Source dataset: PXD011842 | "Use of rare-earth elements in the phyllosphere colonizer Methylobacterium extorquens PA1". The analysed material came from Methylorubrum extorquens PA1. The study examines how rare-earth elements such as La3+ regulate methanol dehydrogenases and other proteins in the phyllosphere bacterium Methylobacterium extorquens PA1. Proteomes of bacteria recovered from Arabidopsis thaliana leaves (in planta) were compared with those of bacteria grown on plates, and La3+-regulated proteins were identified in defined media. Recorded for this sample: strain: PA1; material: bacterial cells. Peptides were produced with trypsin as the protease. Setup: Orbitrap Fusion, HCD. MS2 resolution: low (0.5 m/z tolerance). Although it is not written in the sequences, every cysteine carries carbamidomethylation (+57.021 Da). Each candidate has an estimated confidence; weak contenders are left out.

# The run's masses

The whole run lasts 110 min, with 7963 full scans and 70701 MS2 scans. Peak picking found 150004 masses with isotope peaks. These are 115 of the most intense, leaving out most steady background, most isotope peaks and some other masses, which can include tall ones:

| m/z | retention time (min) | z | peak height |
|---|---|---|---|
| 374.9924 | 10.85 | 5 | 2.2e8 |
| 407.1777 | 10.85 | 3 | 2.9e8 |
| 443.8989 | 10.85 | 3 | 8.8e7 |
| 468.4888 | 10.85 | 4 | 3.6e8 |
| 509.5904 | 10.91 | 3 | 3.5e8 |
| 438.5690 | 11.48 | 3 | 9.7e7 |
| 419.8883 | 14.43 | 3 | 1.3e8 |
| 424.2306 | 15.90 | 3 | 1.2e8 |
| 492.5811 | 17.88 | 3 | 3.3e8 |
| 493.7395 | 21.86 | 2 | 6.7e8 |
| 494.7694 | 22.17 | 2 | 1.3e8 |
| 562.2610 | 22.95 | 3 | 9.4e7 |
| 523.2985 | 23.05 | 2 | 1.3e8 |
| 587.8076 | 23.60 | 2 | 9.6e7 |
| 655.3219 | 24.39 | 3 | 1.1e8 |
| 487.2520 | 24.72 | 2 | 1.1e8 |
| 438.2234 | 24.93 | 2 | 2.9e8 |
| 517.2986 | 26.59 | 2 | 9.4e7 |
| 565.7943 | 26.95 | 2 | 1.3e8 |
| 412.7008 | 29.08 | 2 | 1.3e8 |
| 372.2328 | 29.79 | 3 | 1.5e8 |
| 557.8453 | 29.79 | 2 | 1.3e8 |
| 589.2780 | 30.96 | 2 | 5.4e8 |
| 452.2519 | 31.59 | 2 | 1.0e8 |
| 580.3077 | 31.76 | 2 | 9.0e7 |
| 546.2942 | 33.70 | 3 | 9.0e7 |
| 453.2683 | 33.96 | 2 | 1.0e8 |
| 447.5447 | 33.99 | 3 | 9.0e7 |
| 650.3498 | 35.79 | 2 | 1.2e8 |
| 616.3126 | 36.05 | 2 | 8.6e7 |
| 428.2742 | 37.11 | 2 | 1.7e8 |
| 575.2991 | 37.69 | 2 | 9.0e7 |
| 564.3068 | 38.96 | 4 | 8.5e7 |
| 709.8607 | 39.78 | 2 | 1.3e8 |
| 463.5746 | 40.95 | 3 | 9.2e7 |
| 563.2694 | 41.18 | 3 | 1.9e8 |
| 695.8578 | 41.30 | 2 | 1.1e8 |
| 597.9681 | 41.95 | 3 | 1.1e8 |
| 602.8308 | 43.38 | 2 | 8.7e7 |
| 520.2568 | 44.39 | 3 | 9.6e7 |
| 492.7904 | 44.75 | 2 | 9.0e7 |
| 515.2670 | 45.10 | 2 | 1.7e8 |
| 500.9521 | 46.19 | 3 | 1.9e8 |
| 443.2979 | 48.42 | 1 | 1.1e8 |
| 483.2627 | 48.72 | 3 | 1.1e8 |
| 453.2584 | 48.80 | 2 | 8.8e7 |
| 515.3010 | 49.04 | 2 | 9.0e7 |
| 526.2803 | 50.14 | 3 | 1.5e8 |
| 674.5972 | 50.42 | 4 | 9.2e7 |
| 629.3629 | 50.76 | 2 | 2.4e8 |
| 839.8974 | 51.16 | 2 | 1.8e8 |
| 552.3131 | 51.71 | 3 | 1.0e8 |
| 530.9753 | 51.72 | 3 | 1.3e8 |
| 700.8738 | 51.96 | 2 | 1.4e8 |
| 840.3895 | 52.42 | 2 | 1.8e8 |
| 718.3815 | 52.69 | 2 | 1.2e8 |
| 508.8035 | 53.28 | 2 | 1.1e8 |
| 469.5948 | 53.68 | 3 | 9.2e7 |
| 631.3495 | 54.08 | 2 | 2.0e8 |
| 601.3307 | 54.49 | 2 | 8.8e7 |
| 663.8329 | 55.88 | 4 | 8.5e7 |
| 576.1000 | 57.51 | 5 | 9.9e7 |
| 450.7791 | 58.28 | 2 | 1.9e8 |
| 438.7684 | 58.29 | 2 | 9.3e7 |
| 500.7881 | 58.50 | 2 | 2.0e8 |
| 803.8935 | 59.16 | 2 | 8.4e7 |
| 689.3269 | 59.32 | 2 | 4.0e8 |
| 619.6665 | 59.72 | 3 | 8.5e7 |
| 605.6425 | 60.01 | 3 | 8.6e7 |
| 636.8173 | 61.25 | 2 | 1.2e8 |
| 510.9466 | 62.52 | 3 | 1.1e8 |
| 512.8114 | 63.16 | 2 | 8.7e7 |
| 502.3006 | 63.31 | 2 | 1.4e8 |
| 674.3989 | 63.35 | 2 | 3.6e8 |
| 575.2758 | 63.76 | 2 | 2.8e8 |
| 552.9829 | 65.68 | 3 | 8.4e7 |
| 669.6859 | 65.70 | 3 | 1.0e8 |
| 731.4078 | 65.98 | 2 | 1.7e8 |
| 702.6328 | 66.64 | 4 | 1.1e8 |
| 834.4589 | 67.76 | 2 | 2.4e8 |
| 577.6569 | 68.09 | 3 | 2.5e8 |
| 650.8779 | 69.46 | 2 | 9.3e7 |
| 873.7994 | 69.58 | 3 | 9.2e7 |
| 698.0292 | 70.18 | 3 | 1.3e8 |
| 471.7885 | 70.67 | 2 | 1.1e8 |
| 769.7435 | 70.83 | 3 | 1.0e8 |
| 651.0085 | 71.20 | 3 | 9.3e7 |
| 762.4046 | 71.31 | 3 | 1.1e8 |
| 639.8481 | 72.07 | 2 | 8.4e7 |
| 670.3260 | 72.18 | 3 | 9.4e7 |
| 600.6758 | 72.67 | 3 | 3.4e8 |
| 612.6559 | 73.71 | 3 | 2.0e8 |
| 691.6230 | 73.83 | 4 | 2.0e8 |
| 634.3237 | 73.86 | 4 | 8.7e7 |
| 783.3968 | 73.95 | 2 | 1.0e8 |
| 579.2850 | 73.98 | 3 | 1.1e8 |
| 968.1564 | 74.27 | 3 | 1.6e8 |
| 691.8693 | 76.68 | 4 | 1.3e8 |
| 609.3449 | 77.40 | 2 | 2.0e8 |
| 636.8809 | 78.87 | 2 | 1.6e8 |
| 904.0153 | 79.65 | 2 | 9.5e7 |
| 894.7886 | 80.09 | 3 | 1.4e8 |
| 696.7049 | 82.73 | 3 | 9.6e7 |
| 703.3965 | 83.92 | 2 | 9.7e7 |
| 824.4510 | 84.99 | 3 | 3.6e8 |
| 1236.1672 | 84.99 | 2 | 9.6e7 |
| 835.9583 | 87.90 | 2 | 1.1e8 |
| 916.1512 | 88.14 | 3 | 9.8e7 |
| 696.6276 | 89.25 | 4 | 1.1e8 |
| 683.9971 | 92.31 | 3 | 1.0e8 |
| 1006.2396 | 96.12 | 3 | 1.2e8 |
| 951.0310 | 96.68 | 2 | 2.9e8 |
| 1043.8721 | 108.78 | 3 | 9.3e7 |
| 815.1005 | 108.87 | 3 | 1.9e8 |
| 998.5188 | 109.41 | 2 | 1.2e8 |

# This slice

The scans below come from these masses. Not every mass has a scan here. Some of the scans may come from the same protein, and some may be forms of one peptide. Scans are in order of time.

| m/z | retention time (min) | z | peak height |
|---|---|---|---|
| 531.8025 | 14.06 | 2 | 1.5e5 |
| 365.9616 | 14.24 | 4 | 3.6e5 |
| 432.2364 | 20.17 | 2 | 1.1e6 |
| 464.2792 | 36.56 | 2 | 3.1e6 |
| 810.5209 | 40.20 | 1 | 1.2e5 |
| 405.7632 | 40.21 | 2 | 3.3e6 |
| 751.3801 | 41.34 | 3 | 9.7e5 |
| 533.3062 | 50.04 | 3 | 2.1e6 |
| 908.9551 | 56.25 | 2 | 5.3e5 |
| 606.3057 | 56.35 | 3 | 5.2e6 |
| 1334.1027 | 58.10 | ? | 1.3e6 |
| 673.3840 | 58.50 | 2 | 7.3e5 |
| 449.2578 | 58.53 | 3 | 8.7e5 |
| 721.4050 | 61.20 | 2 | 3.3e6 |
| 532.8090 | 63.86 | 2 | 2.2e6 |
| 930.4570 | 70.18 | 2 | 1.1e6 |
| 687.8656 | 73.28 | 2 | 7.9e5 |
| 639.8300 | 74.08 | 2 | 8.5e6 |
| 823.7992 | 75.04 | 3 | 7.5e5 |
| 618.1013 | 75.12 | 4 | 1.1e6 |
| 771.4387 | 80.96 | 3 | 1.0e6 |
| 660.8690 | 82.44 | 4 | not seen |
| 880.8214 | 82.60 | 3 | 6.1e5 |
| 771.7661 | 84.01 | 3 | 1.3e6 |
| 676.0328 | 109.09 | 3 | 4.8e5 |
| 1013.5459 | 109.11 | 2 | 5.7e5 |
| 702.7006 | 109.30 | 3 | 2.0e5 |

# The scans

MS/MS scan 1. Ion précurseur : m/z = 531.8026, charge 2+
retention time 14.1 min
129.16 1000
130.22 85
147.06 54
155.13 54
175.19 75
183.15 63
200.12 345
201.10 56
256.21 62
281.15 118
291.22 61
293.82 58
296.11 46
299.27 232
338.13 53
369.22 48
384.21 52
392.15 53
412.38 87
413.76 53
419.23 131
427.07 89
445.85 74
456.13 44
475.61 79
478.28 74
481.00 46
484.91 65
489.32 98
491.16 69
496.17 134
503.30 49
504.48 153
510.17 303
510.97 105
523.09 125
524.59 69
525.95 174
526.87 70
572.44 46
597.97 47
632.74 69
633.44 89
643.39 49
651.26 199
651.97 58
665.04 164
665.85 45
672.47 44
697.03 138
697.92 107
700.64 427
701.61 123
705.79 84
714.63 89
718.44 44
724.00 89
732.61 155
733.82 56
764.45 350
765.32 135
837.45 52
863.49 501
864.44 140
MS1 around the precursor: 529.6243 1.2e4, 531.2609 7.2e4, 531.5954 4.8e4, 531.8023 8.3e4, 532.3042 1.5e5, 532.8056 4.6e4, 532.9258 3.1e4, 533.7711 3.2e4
Match: AKVLCVTSGK (0.99)
From: Septum site-determining protein MinD (minD, A0A1S1P9K6, Methylorubrum extorquens)
Annotated peaks:
y1-H2O 129.16
y1 147.06
b2-NH3 183.15
b2 200.12
b3-H2O 281.15
y3 291.22
b3 299.27
y4 392.15
b4 412.38
p-H2O++ 523.09
b5 572.44
a6 643.39
y6 651.26
y7 764.45
y7 isotope 765.32
y8 863.49
y8 isotope 864.44

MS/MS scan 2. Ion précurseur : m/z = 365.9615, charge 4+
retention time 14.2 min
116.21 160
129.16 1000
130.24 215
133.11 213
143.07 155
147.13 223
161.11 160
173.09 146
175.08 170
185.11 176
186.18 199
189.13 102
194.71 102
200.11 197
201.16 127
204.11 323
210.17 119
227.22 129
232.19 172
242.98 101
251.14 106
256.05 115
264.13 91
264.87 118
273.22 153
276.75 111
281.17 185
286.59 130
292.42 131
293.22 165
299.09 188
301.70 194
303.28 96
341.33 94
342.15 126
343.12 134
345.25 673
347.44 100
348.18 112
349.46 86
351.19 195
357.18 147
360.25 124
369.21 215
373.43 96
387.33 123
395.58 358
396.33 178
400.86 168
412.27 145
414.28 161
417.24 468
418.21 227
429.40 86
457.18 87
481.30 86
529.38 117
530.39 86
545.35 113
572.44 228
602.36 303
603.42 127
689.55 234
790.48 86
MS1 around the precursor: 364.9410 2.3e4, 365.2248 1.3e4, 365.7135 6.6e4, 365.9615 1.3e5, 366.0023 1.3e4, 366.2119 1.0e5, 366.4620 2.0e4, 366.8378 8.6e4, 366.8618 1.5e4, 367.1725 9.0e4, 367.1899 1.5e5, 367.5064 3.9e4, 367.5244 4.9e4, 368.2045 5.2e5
Compared with scan 1, the neutral mass is about 398.23 Da heavier. Recurring here: that scan's b2, b4 and y1. Shifted by that mass: that scan's y4 to 790.48 (y9 here).
Match: AKVLCVTSGKGGVGK (0.99)
From: Septum site-determining protein MinD (minD, A0A1S1P9K6, Methylorubrum extorquens)
Annotated peaks:
y1-H2O 129.16
y1 147.13
b2 200.11
y2 204.11
b3-H2O 281.17
y7++ 301.70
y3 303.28
y8++ 345.25
y4 360.25
y9++ 395.58
b4 412.27
y5 417.24
y6 545.35
y7 602.36
y7 isotope 603.42
y9 790.48

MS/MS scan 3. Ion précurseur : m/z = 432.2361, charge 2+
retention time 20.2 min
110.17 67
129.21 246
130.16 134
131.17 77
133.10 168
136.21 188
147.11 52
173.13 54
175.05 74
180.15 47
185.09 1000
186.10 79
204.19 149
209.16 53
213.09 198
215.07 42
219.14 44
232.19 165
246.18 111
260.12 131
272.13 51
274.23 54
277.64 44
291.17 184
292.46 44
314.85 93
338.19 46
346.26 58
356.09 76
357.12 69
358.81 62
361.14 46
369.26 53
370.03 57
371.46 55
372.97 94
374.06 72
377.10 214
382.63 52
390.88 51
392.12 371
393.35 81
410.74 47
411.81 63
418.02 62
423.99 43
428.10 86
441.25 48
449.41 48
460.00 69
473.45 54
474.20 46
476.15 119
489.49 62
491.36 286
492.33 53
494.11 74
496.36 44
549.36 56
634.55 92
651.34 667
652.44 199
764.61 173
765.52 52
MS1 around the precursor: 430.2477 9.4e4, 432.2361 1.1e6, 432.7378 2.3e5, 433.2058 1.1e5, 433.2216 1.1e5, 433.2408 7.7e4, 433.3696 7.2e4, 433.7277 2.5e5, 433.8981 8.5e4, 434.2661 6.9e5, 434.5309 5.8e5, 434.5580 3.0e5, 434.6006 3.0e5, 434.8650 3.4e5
Relative to scan 1, the neutral mass is about 199.13 Da lighter. Recurring here: scan 1's y1, y3, y4, y6 and y7. Moved by the same mass: scan 1's b4 to 213.09 (b2 here), b5 to 372.97 (b3 here).
Match: VLCVTSGK (0.99)
From: Septum site-determining protein MinD (minD, A0A1S1P9K6, Methylorubrum extorquens)
Annotated peaks:
y1-H2O 129.21
y1 147.11
a2 185.09
y2 204.19
b2 213.09
y5++ 246.18
y3-NH3 274.23
y3 291.17
b3 372.97
y4 392.12
y5 491.36
y5 isotope 492.33
y6 651.34
y6 isotope 652.44
y7 764.61
y7 isotope 765.52

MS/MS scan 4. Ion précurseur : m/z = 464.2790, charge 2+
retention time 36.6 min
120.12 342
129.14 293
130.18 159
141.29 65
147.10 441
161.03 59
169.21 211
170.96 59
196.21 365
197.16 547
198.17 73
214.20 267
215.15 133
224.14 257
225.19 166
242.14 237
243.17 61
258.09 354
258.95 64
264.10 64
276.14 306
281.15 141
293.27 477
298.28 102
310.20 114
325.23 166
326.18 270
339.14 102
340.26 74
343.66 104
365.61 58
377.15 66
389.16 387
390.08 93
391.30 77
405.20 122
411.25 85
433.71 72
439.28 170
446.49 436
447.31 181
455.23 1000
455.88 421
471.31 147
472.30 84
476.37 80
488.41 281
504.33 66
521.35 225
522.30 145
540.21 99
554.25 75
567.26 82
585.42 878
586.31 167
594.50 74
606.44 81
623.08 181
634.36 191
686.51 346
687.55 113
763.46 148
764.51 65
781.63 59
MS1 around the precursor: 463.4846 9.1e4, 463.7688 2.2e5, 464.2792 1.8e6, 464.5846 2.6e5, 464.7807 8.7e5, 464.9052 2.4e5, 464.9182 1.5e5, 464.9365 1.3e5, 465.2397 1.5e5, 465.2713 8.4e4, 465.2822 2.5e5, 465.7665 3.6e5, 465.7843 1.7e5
Match: QLTPVLEK (0.99)
From: Co-chaperone YbbN (BK022_18670, A0A1S1P6F6, Methylorubrum extorquens)
Annotated peaks:
y1-H2O 129.14
y1 147.10
a2 214.20
b2-H2O 224.14
b2 242.14
y2 276.14
y5++ 293.27
b3-H2O 325.23
b3-NH3 326.18
y6++ 343.66
y3 389.16
y3 isotope 390.08
p-H2O++ 455.23
y4-NH3 471.31
y4 488.41
b5-H2O 521.35
y5 585.42
y5 isotope 586.31
b6-H2O 634.36
y6 686.51
y6 isotope 687.55
b7-H2O 763.46

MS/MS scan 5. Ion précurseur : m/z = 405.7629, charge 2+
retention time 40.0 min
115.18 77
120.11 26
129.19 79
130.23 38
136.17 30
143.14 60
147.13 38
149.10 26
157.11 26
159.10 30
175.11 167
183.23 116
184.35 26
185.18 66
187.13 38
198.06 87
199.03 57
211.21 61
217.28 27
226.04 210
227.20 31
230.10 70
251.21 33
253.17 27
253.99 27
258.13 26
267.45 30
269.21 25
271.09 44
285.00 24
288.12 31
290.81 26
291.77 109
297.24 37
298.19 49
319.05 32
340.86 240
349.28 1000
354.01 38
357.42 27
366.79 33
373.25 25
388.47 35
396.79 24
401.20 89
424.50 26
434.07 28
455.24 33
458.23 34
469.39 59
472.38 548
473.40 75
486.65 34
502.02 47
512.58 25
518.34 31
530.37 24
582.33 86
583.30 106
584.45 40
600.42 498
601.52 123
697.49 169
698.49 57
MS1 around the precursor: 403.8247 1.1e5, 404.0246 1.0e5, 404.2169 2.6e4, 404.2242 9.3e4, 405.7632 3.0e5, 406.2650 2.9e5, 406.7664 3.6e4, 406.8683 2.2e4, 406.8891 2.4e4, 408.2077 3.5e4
Match: LPQALIR (0.99)
From: Septum site-determining protein MinD (minD, A0A1S1P9K6, Methylorubrum extorquens)
Annotated peaks:
y1-H2O 157.11
y1 175.11
a2 183.23
b2 211.21
y6++ 349.28
y3 401.20
y4 472.38
y4 isotope 473.40
y5-NH3 583.30
y5-NH3 isotope 584.45
y5 600.42
y5 isotope 601.52
y6 697.49
y6 isotope 698.49

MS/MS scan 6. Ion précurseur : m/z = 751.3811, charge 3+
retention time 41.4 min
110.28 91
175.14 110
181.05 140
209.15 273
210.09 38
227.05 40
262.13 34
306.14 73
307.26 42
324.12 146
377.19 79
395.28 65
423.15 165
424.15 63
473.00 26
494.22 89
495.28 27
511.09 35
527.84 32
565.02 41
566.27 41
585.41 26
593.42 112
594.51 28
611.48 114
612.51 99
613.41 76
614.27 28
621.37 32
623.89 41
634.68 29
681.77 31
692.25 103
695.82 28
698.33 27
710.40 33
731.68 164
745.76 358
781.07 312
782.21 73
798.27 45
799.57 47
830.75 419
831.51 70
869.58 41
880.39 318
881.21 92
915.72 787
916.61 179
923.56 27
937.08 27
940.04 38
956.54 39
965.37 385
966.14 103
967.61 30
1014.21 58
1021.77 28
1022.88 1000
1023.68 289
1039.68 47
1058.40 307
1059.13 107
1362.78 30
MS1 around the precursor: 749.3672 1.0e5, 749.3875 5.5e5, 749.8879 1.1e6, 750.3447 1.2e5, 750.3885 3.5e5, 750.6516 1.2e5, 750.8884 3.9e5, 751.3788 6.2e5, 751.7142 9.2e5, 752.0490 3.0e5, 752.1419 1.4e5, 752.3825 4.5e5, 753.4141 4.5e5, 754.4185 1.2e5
Match: HADVAVVVTNPEVSSVRDSDR (0.99)
From: Septum site-determining protein MinD (minD, A0A1S1P9K6, Methylorubrum extorquens)
Annotated peaks:
y1 175.14
a2 181.05
b2 209.15
b3-H2O 306.14
b3 324.12
y3 377.19
b4 423.15
b4 isotope 424.15
b5 494.22
b5 isotope 495.28
y10-H2O++ 566.27
b6 593.42
b6 isotope 594.51
y11++ 623.89
b7 692.25
y13++ 731.68
p-H2O+++ 745.76
y14++ 781.07
y15++ 830.75
y16++ 880.39
y17++ 915.72
y18++ 965.37
y19++ 1022.88
b20++ 1039.68
y20++ 1058.40

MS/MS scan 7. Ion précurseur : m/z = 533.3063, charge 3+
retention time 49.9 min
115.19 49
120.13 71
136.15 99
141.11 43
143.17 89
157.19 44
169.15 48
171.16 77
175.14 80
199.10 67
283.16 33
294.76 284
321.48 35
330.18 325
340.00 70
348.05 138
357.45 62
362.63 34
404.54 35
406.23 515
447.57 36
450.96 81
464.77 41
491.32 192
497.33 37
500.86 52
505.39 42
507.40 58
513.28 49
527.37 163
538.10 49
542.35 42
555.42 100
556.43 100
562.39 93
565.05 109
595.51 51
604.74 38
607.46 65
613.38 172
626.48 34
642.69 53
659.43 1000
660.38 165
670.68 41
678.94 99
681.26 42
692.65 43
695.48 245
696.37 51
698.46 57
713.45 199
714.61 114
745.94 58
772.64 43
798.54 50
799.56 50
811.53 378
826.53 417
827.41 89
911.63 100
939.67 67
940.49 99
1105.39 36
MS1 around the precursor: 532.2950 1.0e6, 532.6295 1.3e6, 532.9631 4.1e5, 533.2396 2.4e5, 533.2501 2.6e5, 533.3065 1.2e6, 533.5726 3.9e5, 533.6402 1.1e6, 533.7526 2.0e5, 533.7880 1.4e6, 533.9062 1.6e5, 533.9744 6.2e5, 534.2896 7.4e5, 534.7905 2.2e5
Match: RLENLSLLPASQTR (0.99)
From: Septum site-determining protein MinD (minD, A0A1S1P9K6, Methylorubrum extorquens)
Annotated peaks:
y1-H2O 157.19
y1 175.14
y6++ 330.18
y4 491.32
b4 513.28
p-H2O+++ 527.37
y5 562.39
b5 626.48
y6 659.43
y6 isotope 660.38
b6-H2O 695.48
b6 713.45
b6 isotope 714.61
b7 826.53
b7 isotope 827.41
a8 911.63
b8 939.67

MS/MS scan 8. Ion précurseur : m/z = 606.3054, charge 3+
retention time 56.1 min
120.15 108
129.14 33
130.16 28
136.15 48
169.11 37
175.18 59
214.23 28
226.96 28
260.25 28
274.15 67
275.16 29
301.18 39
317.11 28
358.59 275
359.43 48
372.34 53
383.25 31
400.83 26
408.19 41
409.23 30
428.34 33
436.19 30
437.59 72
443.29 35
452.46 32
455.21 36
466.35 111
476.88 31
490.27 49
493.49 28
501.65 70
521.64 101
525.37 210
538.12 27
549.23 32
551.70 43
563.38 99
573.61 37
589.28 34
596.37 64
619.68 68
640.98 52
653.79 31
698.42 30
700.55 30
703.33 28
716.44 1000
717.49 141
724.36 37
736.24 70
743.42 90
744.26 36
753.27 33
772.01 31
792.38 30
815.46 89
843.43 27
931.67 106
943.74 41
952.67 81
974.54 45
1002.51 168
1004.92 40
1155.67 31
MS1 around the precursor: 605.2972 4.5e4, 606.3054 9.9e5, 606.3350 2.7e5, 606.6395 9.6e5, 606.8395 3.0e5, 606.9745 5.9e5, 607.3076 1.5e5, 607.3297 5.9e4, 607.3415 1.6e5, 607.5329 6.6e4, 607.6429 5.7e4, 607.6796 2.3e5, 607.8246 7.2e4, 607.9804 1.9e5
Match: GRPVDAFMGAVPESEVR (0.99)
From: Co-chaperone YbbN (BK022_18670, A0A1S1P6F6, Methylorubrum extorquens)
Annotated peaks:
Imm-F 120.15
y1 175.18
b2 214.23
y2 274.15
y6++ 358.59
b7++ 372.34
b9++ 466.35
y4 490.27
b5 525.37
b6 596.37
y6-H2O 698.42
y6 716.44
y6 isotope 717.49
b7 743.42
b7 isotope 744.26
y7 815.46
b9 931.67
b10 1002.51

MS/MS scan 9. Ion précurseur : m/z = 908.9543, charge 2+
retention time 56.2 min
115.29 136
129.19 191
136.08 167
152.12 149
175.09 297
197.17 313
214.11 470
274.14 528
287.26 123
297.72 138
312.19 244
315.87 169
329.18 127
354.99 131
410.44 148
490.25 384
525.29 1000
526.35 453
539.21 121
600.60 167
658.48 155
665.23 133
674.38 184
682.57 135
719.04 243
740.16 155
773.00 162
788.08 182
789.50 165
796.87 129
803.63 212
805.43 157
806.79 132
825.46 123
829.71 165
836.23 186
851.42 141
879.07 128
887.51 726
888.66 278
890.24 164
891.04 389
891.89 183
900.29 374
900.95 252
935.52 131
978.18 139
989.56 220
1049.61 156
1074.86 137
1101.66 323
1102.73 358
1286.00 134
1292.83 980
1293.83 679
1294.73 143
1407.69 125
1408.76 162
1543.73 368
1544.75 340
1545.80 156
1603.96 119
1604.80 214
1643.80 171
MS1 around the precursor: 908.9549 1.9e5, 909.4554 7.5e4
The same neutral mass as scan 8, in a different charge state and at about the same time. Shared peaks include that scan's b2, b5, y1, y2 and y4.
Match: GRPVDAFMGAVPESEVR (0.99)
From: Co-chaperone YbbN (BK022_18670, A0A1S1P6F6, Methylorubrum extorquens)
Annotated peaks:
y1 175.09
b2-NH3 197.17
b2 214.11
y2 274.14
y4 490.25
b5 525.29
b5 isotope 526.35
p-H2O++ 900.29
b11 1101.66
y12 1292.83
y12 isotope 1293.83
y13 1407.69
b15 1543.73
b15 isotope 1544.75

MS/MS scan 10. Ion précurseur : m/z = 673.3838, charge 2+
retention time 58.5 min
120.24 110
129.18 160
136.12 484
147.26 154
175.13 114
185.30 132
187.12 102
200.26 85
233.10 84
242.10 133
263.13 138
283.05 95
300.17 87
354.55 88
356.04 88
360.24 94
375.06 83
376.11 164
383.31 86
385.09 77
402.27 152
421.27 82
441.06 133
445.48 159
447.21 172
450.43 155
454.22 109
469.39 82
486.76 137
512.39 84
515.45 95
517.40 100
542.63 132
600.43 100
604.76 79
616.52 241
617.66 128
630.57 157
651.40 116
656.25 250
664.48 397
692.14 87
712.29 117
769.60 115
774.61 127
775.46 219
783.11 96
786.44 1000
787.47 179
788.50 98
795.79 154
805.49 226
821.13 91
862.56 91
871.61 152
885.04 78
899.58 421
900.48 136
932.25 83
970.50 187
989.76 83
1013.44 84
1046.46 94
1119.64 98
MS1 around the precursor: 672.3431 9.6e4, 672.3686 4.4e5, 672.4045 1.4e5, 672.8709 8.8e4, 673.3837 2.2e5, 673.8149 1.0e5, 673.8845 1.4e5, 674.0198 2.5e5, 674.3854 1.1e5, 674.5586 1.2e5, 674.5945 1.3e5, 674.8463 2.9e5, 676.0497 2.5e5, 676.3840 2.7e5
Match: FDLALGLNAAGKR (0.99)
From: Co-chaperone YbbN (BK022_18670, A0A1S1P6F6, Methylorubrum extorquens)
Annotated peaks:
y1 175.13
b2 263.13
y3 360.24
b3 376.11
b4 447.21
y9++ 450.43
p-H2O++ 664.48
y8 786.44
y8 isotope 787.47
y9 899.58
y9 isotope 900.48
y10 970.50

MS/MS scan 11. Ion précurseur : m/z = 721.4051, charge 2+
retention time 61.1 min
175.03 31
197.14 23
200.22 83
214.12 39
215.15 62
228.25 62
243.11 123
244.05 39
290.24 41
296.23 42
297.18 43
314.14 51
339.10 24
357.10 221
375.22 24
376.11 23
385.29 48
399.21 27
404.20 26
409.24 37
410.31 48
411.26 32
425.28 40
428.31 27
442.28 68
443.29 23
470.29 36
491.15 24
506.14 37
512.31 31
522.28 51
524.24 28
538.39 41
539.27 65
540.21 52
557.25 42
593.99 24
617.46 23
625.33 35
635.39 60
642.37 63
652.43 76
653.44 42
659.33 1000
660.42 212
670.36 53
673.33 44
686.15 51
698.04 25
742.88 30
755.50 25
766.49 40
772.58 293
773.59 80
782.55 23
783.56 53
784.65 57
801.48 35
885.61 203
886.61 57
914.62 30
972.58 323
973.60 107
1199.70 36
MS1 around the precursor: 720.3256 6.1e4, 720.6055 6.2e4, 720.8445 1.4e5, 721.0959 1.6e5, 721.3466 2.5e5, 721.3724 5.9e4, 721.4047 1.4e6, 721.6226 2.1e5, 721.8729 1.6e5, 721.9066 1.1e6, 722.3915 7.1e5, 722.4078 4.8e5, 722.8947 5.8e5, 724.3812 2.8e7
Relative to scan 7, this peptide measures about 156.10 Da lighter. Shared peaks include that scan's y1, y4 and y6. Shifted by that mass: scan 7's b4 to 357.10 (b3 here), b5 to 470.29 (b4 here), b6 to 557.25 (b5 here), b7 to 670.36 (b6 here), b8 to 783.56 (b7 here).
Match: LENLSLLPASQTR (0.99)
From: Septum site-determining protein MinD (minD, A0A1S1P9K6, Methylorubrum extorquens)
Annotated peaks:
y1 175.03
a2 215.15
b2 243.11
b3-H2O 339.10
b3 357.10
y3 404.20
a4 442.28
b4 470.29
y4 491.15
b5-H2O 539.27
b5 557.25
b6-H2O 652.43
y6 659.33
y6 isotope 660.42
b6 670.36
b7-NH3 766.49
y7 772.58
y7 isotope 773.59
b7 783.56
y8 885.61
y8 isotope 886.61
y9 972.58
y9 isotope 973.60
y11 1199.70

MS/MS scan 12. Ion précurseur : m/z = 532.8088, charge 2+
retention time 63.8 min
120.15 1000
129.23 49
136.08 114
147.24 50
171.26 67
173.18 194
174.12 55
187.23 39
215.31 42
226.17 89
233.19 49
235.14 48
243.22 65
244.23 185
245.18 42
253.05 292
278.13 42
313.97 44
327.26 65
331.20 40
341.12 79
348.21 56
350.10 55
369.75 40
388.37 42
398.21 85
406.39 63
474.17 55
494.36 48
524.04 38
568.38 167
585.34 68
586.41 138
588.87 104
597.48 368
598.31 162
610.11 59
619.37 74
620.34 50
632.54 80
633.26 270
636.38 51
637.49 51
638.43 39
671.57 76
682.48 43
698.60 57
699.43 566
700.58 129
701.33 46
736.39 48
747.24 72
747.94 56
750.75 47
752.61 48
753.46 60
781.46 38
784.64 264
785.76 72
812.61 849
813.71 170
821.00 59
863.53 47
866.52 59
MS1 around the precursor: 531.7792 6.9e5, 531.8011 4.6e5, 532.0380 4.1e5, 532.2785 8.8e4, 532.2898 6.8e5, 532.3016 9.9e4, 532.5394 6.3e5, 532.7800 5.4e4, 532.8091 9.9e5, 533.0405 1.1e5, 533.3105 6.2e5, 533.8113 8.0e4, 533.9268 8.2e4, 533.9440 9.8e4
Match: RQLSTLLFS (0.95)
From: Co-chaperone YbbN (BK022_18670, A0A1S1P6F6, Methylorubrum extorquens)
Annotated peaks:
Imm-F 120.15
a1 129.23
y2-H2O 235.14
y2 253.05
y3-H2O 348.21
b3 398.21
b5-H2O 568.38
b5 586.41
b6-NH3 682.48
b6 699.43
b6 isotope 700.58
b7 812.61
b7 isotope 813.71

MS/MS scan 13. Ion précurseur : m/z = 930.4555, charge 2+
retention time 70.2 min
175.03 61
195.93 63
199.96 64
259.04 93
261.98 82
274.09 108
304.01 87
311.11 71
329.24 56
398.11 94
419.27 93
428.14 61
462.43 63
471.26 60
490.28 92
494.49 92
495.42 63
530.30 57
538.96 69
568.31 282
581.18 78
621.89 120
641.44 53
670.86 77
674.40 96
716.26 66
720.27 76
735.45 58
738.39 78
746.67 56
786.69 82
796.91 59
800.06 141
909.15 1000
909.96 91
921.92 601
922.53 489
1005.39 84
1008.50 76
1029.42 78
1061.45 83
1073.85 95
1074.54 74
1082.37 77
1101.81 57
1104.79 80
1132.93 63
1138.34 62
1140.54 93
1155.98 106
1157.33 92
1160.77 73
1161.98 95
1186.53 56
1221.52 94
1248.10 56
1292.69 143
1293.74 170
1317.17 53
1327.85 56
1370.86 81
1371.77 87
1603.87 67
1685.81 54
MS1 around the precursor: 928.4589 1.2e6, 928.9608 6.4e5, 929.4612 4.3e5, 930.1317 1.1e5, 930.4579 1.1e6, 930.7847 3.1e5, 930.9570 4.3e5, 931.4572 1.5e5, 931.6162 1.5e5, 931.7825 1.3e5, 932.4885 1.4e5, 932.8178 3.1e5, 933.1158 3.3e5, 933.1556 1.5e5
Compared with scan 8, the neutral mass is about 43.00 Da heavier. Shared peaks include scan 8's y1, y2, y4 and y6. Shifted by that mass: scan 8's b5 to 568.31, b7 to 786.69.
Match: [Carbamyl]-GRPVDAFMGAVPESEVR (0.65)
From: Co-chaperone YbbN (BK022_18670, A0A1S1P6F6, Methylorubrum extorquens), if the peptide is right
Annotated peaks:
y1 175.03
y2 274.09
y4 490.28
b5 568.31
y6 716.26
b7 786.69
p-H2O++ 921.92
y10 1074.54
y11 1221.52
y12 1292.69
b13 1370.86
b13 isotope 1371.77
y15 1603.87
b16 1685.81

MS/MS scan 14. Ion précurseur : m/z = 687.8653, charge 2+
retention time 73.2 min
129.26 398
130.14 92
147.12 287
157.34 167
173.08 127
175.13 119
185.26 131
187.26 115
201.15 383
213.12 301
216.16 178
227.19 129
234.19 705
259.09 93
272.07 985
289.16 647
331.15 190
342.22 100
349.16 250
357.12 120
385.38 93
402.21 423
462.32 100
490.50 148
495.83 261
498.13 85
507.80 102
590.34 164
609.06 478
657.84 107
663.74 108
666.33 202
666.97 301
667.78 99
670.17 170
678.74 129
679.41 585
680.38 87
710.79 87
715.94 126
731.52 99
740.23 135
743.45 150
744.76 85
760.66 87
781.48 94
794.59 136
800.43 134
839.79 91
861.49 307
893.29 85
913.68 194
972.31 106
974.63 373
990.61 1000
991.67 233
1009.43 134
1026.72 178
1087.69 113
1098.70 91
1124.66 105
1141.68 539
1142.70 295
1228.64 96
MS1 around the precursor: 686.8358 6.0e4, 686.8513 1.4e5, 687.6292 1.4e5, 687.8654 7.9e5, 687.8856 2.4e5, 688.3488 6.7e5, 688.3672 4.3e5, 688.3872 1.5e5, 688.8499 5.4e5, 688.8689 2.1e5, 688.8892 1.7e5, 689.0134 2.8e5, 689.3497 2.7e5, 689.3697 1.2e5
Match: [Carbamyl]-DSDRIIGLLDSK (0.45)
From: Septum site-determining protein MinD (minD, A0A1S1P9K6, Methylorubrum extorquens), if the peptide is right
Annotated peaks:
y1-H2O 129.26
y1 147.12
y2-H2O 216.16
y2 234.19
y3-H2O 331.15
y3 349.16
y4 462.32
y9++ 507.80
y11++ 609.06
p-H2O++ 678.74
b6 743.45
b7 800.43
b8 913.68
b9 1026.72
b10-NH3 1124.66
b10 1141.68
b10 isotope 1142.70
b11 1228.64

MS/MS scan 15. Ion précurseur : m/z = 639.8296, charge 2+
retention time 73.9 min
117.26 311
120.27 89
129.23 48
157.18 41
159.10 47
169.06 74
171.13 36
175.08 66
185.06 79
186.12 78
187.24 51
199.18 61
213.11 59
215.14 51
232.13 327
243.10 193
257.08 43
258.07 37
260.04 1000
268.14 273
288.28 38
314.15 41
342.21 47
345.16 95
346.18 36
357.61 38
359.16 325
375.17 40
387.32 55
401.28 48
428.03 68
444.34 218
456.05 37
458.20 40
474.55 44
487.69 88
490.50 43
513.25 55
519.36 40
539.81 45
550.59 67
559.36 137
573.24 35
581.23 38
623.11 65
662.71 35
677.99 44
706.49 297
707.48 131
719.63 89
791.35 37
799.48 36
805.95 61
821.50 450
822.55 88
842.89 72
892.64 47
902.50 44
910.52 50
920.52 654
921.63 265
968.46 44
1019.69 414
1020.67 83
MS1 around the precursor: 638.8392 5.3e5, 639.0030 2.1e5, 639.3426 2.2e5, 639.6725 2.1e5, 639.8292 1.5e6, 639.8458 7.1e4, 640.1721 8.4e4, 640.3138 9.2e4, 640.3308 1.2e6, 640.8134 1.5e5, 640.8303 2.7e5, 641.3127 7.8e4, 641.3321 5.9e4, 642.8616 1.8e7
Match: VCVVDFDVGLR (0.99)
From: Septum site-determining protein MinD (minD, A0A1S1P9K6, Methylorubrum extorquens)
Annotated peaks:
Imm-F 120.27
y1-H2O 157.18
y1 175.08
a2 232.13
b2-NH3 243.10
b2 260.04
y2 288.28
y3 345.16
b3 359.16
y4 444.34
b4 458.20
y5 559.36
b5 573.24
y6 706.49
y6 isotope 707.48
y7 821.50
y7 isotope 822.55
y8-H2O 902.50
y8 920.52
y8 isotope 921.63
y9 1019.69
y9 isotope 1020.67

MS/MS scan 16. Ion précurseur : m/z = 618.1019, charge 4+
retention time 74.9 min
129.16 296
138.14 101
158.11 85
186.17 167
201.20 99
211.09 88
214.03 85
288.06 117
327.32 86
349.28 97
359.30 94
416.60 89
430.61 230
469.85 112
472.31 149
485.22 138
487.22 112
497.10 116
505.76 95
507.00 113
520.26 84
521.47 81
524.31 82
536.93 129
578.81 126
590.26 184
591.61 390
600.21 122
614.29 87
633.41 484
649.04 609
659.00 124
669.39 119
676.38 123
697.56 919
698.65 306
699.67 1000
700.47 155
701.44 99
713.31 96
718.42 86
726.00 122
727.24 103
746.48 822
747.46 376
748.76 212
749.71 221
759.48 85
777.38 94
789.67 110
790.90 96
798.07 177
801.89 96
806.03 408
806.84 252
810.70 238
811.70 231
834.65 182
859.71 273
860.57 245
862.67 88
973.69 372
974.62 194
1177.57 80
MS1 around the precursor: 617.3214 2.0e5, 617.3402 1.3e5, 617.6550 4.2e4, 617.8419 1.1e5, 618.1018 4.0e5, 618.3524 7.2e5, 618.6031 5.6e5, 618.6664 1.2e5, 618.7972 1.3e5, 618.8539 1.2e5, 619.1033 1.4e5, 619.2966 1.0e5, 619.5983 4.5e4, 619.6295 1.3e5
Match: RVVYDLINVTN[Deamidated]GDAKLPQALIR (0.90)
From: Septum site-determining protein MinD (minD, A0A1S1P9K6, Methylorubrum extorquens)
Annotated peaks:
a3 327.32
b7++ 430.61
y4 472.31
b9++ 536.93
y11++ 591.61
b5 633.41
y12++ 649.04
y6 697.56
y6 isotope 698.65
y13++ 699.67
b6 746.48
b6 isotope 747.46
y15++ 806.03
y7 810.70
b7 859.71
y16++ 862.67
b8 973.69
b8 isotope 974.62

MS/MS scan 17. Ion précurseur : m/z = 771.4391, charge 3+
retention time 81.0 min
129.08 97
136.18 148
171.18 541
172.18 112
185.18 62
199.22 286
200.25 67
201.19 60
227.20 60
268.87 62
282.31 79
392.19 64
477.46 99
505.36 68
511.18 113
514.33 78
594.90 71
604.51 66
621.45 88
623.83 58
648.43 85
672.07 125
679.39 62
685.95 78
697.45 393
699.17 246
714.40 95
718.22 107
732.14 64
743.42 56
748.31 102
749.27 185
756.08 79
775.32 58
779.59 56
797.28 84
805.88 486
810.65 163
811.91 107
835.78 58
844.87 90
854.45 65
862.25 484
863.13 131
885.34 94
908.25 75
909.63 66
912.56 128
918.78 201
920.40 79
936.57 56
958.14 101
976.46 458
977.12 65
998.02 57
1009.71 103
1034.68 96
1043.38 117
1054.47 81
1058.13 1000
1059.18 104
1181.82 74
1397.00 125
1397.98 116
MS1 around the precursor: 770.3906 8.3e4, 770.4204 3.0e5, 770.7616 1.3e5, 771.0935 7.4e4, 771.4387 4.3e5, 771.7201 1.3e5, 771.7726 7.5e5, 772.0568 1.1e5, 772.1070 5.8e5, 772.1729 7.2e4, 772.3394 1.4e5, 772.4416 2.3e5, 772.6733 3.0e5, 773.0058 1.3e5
Compared with scan 16, this peptide measures about 157.08 Da lighter. Recurring here: that scan's y6, y7, y13++, y15++ and y16++.
Match: VVYDLINVTNGDAKLPQALIR (0.99)
From: Septum site-determining protein MinD (minD, A0A1S1P9K6, Methylorubrum extorquens)
Annotated peaks:
Imm-Y 136.18
a2 171.18
b2 199.22
b4 477.46
y9++ 505.36
b11++ 594.90
y12++ 648.43
y6 697.45
y13++ 699.17
y14++ 748.31
y15++ 805.88
y7 810.65
y16++ 862.25
y17-H2O++ 909.63
y17++ 918.78
y18++ 976.46
y9 1009.71
y11 1181.82
y13 1397.00
y13 isotope 1397.98

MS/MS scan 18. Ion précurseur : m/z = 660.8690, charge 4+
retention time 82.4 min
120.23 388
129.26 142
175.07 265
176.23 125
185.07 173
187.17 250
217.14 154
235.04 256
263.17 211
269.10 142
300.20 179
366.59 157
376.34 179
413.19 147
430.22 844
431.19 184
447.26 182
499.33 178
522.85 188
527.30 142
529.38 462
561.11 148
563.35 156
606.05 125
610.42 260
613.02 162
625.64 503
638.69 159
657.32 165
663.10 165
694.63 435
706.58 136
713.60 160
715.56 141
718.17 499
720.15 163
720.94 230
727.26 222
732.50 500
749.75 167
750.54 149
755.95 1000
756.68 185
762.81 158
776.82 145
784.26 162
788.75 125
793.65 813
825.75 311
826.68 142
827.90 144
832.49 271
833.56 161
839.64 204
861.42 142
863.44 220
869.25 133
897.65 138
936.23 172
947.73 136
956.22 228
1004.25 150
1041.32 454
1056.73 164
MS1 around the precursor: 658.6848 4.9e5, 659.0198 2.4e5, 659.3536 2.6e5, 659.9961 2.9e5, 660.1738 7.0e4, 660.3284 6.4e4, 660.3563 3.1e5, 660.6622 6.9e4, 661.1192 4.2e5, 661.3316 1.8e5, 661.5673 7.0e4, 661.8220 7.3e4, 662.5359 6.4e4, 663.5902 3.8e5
Against scan 10, the neutral mass is about 1294.69 Da heavier. Recurring here: scan 10's b2, b3, b4 and y1.
Match: FDLALGLNAAGKREEAVDQLVAIAR (0.99)
From: Co-chaperone YbbN (BK022_18670, A0A1S1P6F6, Methylorubrum extorquens)
Annotated peaks:
Imm-F 120.23
y1 175.07
a2 235.04
b2 263.17
b3 376.34
y4 430.22
y4 isotope 431.19
b4 447.26
y5 529.38
y12++ 657.32
y20+++ 694.63
y21+++ 732.50
y22+++ 755.95
b15++ or y23+++ 793.65
y15++ 827.90
y16++ 863.44
b18++ 936.23
y18++ 956.22
y20++ 1041.32
b20++ 1056.73

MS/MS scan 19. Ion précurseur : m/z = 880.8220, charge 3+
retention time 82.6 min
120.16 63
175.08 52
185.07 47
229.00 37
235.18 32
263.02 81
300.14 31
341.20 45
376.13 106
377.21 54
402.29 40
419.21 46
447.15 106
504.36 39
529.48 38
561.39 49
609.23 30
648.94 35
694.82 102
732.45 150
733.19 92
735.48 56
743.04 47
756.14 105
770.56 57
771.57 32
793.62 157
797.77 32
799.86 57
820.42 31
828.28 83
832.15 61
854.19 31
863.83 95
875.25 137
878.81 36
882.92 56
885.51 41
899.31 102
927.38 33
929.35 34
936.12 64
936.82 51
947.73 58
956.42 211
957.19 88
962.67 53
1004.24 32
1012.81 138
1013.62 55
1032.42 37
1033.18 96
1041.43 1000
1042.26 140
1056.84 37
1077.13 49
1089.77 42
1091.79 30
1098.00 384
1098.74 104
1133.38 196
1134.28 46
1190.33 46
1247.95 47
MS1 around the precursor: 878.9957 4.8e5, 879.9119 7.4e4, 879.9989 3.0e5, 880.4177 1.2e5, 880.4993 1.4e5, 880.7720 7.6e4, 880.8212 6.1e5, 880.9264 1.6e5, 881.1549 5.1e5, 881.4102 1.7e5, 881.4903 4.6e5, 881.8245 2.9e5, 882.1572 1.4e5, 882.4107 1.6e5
The same neutral mass as scan 18, at another charge and at about the same time. Shared peaks include scan 18's b3, b4, b18++, y1, y15++, y16++, y18++ and y20++.
Match: FDLALGLNAAGKREEAVDQLVAIAR (0.99)
From: Co-chaperone YbbN (BK022_18670, A0A1S1P6F6, Methylorubrum extorquens)
Annotated peaks:
y1 175.08
a2 235.18
b2 263.02
y3-H2O 341.20
b3 376.13
b4 447.15
y13++ 735.48
y7 770.56
y7 isotope 771.57
b15++ or y23+++ 793.62
y15++ 828.28
y16++ 863.83
y8 885.51
y17++ 899.31
b18++ 936.12
y18++ 956.42
y19++ 1012.81
y20++ 1041.43
y21++ 1098.00
y22++ 1133.38

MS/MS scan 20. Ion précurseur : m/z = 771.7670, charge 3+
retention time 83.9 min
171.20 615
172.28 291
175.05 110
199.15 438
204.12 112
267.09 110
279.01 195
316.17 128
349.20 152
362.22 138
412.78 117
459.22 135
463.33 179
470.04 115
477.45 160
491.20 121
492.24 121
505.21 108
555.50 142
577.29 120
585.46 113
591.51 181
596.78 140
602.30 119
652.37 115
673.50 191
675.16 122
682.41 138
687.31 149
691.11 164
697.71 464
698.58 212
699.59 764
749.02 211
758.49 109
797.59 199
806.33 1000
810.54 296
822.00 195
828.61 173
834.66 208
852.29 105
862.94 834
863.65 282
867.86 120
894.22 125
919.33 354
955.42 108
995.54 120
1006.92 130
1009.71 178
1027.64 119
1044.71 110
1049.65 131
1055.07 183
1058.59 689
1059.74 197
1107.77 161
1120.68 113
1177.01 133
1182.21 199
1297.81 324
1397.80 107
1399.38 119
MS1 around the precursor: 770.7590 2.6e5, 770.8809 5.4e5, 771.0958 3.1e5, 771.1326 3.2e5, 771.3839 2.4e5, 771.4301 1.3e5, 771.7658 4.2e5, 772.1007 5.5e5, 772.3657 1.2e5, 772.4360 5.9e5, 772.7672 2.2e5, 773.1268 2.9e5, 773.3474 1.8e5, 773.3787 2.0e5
Against scan 17, this peptide measures about 0.98 Da heavier. Shared peaks include that scan's b2, b4, y6, y7, y9, y13++ and y15++.
Match: VVYDLINVTN[Deamidated]GDAKLPQALIR (0.90)
From: Septum site-determining protein MinD (minD, A0A1S1P9K6, Methylorubrum extorquens)
Annotated peaks:
a2 171.20
y1 175.05
b2 199.15
y6++ 349.20
b3 362.22
b4-H2O 459.22
y8++ 470.04
b4 477.45
y11++ 591.51
y6 697.71
y6 isotope 698.58
y13++ 699.59
y14++ 749.02
y15++ 806.33
y7 810.54
y16++ 862.94
y17++ 919.33
y9 1009.71
y20++ 1107.77
y13 1397.80

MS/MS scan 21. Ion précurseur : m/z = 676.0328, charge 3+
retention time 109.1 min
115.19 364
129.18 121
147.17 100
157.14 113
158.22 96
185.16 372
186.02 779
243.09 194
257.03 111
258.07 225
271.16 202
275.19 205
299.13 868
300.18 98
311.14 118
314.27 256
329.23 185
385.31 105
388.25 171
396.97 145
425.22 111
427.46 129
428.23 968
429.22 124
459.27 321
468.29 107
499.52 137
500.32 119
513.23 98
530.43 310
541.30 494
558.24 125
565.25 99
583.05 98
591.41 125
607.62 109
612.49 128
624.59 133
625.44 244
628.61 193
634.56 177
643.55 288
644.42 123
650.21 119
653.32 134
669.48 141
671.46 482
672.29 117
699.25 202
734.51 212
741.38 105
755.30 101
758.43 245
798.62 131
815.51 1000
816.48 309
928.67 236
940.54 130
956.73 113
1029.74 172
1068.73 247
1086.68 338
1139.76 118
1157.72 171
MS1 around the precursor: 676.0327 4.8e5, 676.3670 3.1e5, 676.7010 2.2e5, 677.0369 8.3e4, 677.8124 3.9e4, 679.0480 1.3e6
Match: [Carbamyl]-AALELAEQAGTLGDLAALQK (0.90)
From: Co-chaperone YbbN (BK022_18670, A0A1S1P6F6, Methylorubrum extorquens)
Annotated peaks:
b1 115.19
y1 147.17
b2 186.02
a3 271.16
y2 275.19
b3 299.13
y3 388.25
b4 428.23
b4 isotope 429.22
y4 459.27
b10++ 499.52
y5 530.43
b5 541.30
b6 612.49
y6-H2O 625.44
y13++ or y6 643.55
y15-H2O++ 734.51
b7 741.38
y7 758.43
y8 815.51
y8 isotope 816.48
y9 928.67
b9 940.54
y19++ 956.73
y10 1029.74
y11 1086.68
y12 1157.72

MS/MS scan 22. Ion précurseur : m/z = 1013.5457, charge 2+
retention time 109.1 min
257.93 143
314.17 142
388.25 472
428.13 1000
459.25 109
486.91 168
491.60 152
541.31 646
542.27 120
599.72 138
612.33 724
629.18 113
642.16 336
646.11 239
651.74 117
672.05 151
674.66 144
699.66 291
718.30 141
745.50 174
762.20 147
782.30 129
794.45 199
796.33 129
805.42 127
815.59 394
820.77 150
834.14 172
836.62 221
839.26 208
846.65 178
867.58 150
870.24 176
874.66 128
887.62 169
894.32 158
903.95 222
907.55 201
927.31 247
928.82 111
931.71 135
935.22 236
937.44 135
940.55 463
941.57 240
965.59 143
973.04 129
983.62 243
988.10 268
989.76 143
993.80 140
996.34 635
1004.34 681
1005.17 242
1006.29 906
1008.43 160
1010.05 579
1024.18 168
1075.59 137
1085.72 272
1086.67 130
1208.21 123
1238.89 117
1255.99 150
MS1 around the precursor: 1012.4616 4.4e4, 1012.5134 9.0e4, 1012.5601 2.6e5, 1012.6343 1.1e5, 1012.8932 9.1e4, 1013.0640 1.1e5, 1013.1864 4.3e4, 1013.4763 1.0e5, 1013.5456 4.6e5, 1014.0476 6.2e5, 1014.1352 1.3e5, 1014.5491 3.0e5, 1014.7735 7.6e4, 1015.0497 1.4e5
Match: [Carbamyl]-AALELAEQAGTLGDLAALQK (0.40)
From: Co-chaperone YbbN (BK022_18670, A0A1S1P6F6, Methylorubrum extorquens), if the peptide is right
Annotated peaks:
y3 388.25
b4 428.13
y4 459.25
b5 541.31
b5 isotope 542.27
b6 612.33
y8 815.59
b9 940.55
b9 isotope 941.57
p-H2O++ 1004.34
y11 1086.67

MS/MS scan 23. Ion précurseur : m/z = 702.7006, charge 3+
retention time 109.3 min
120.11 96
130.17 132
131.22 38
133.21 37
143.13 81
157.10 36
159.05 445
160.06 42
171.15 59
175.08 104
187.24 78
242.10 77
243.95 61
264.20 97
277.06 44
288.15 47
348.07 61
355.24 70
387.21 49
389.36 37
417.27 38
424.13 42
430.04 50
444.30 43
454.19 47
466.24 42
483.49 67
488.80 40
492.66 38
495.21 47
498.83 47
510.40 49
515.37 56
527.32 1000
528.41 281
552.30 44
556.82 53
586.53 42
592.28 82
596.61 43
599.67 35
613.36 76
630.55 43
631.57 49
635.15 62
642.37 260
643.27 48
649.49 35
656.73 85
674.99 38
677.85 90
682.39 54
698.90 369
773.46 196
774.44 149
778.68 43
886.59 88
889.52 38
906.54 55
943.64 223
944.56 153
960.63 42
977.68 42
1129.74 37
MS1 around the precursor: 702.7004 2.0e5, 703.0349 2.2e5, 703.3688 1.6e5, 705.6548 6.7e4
Match: QLLQFFEAWGLMDPAAIR (0.99)
From: Co-chaperone YbbN (BK022_18670, A0A1S1P6F6, Methylorubrum extorquens)
Annotated peaks:
Imm-F 120.11
y1-H2O 157.10
Imm-W 159.05
y1 175.08
b2 242.10
y5++ 264.20
y2 288.15
b3 355.24
y7++ 387.21
b4-NH3 466.24
y5 527.32
y5 isotope 528.41
y11-NH3++ or y11-H2O++ 592.28
b5-NH3 613.36
y6 642.37
y6 isotope 643.27
y7 773.46
y8 886.59
b7-NH3 889.52
b7 906.54
y9 943.64
y9 isotope 944.56
y10 1129.74

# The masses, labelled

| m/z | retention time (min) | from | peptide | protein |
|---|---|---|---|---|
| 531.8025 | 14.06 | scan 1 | AKVLCVTSGK | minD |
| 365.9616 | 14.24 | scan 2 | AKVLCVTSGKGGVGK | minD |
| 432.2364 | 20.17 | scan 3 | VLCVTSGK | minD |
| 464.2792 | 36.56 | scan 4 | QLTPVLEK | Co-chaperone YbbN (A0A1S1P6F6) |
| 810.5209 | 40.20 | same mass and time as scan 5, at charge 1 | LPQALIR | minD |
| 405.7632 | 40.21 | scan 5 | LPQALIR | minD |
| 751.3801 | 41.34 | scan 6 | HADVAVVVTNPEVSSVRDSDR | minD |
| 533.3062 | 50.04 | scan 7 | RLENLSLLPASQTR | minD |
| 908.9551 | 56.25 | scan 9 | GRPVDAFMGAVPESEVR | Co-chaperone YbbN (A0A1S1P6F6) |
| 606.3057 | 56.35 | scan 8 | GRPVDAFMGAVPESEVR | Co-chaperone YbbN (A0A1S1P6F6) |
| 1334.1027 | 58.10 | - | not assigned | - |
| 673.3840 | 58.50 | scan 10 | FDLALGLNAAGKR | Co-chaperone YbbN (A0A1S1P6F6) |
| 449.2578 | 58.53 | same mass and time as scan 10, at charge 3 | FDLALGLNAAGKR | Co-chaperone YbbN (A0A1S1P6F6) |
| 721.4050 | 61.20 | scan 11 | LENLSLLPASQTR | minD |
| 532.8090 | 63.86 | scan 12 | RQLSTLLFS | Co-chaperone YbbN (A0A1S1P6F6) |
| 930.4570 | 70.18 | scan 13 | [Carbamyl]-GRPVDAFMGAVPESEVR (uncertain) | Co-chaperone YbbN (A0A1S1P6F6), if the peptide is right |
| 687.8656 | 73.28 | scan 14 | [Carbamyl]-DSDRIIGLLDSK (only a guess) | minD, if the peptide is right |
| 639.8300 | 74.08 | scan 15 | VCVVDFDVGLR | minD |
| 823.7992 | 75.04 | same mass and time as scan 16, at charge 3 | RVVYDLINVTN[Deamidated]GDAKLPQALIR | minD |
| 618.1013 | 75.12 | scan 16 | RVVYDLINVTN[Deamidated]GDAKLPQALIR | minD |
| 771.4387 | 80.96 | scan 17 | VVYDLINVTNGDAKLPQALIR | minD |
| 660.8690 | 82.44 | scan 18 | FDLALGLNAAGKREEAVDQLVAIAR | Co-chaperone YbbN (A0A1S1P6F6) |
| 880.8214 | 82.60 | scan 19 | FDLALGLNAAGKREEAVDQLVAIAR | Co-chaperone YbbN (A0A1S1P6F6) |
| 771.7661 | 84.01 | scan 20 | VVYDLINVTN[Deamidated]GDAKLPQALIR | minD |
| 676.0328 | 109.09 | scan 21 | [Carbamyl]-AALELAEQAGTLGDLAALQK | Co-chaperone YbbN (A0A1S1P6F6) |
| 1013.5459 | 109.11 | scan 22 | [Carbamyl]-AALELAEQAGTLGDLAALQK (only a guess) | Co-chaperone YbbN (A0A1S1P6F6), if the peptide is right |
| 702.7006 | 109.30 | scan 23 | QLLQFFEAWGLMDPAAIR | Co-chaperone YbbN (A0A1S1P6F6) |

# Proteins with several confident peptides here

- Scans 1, 2, 3, 5, 6, 7, 11, 15, 16, 17 and 20: 10 peptides of Septum site-determining protein MinD (minD, A0A1S1P9K6, Methylorubrum extorquens). These scans cover residues 2-16, 34-44, 55-76, 79-92 and 134-154 of its 271 residues. Scan 14 may belong here too.
- Scans 4, 8, 9, 10, 12, 18, 19, 21 and 23: 7 peptides of Co-chaperone YbbN (BK022_18670, A0A1S1P6F6, Methylorubrum extorquens). These scans cover residues 51-58, 102-118, 205-224, 237-261, 274-291 and 294-302 of its 302 residues. Scans 13 and 22 may belong here too.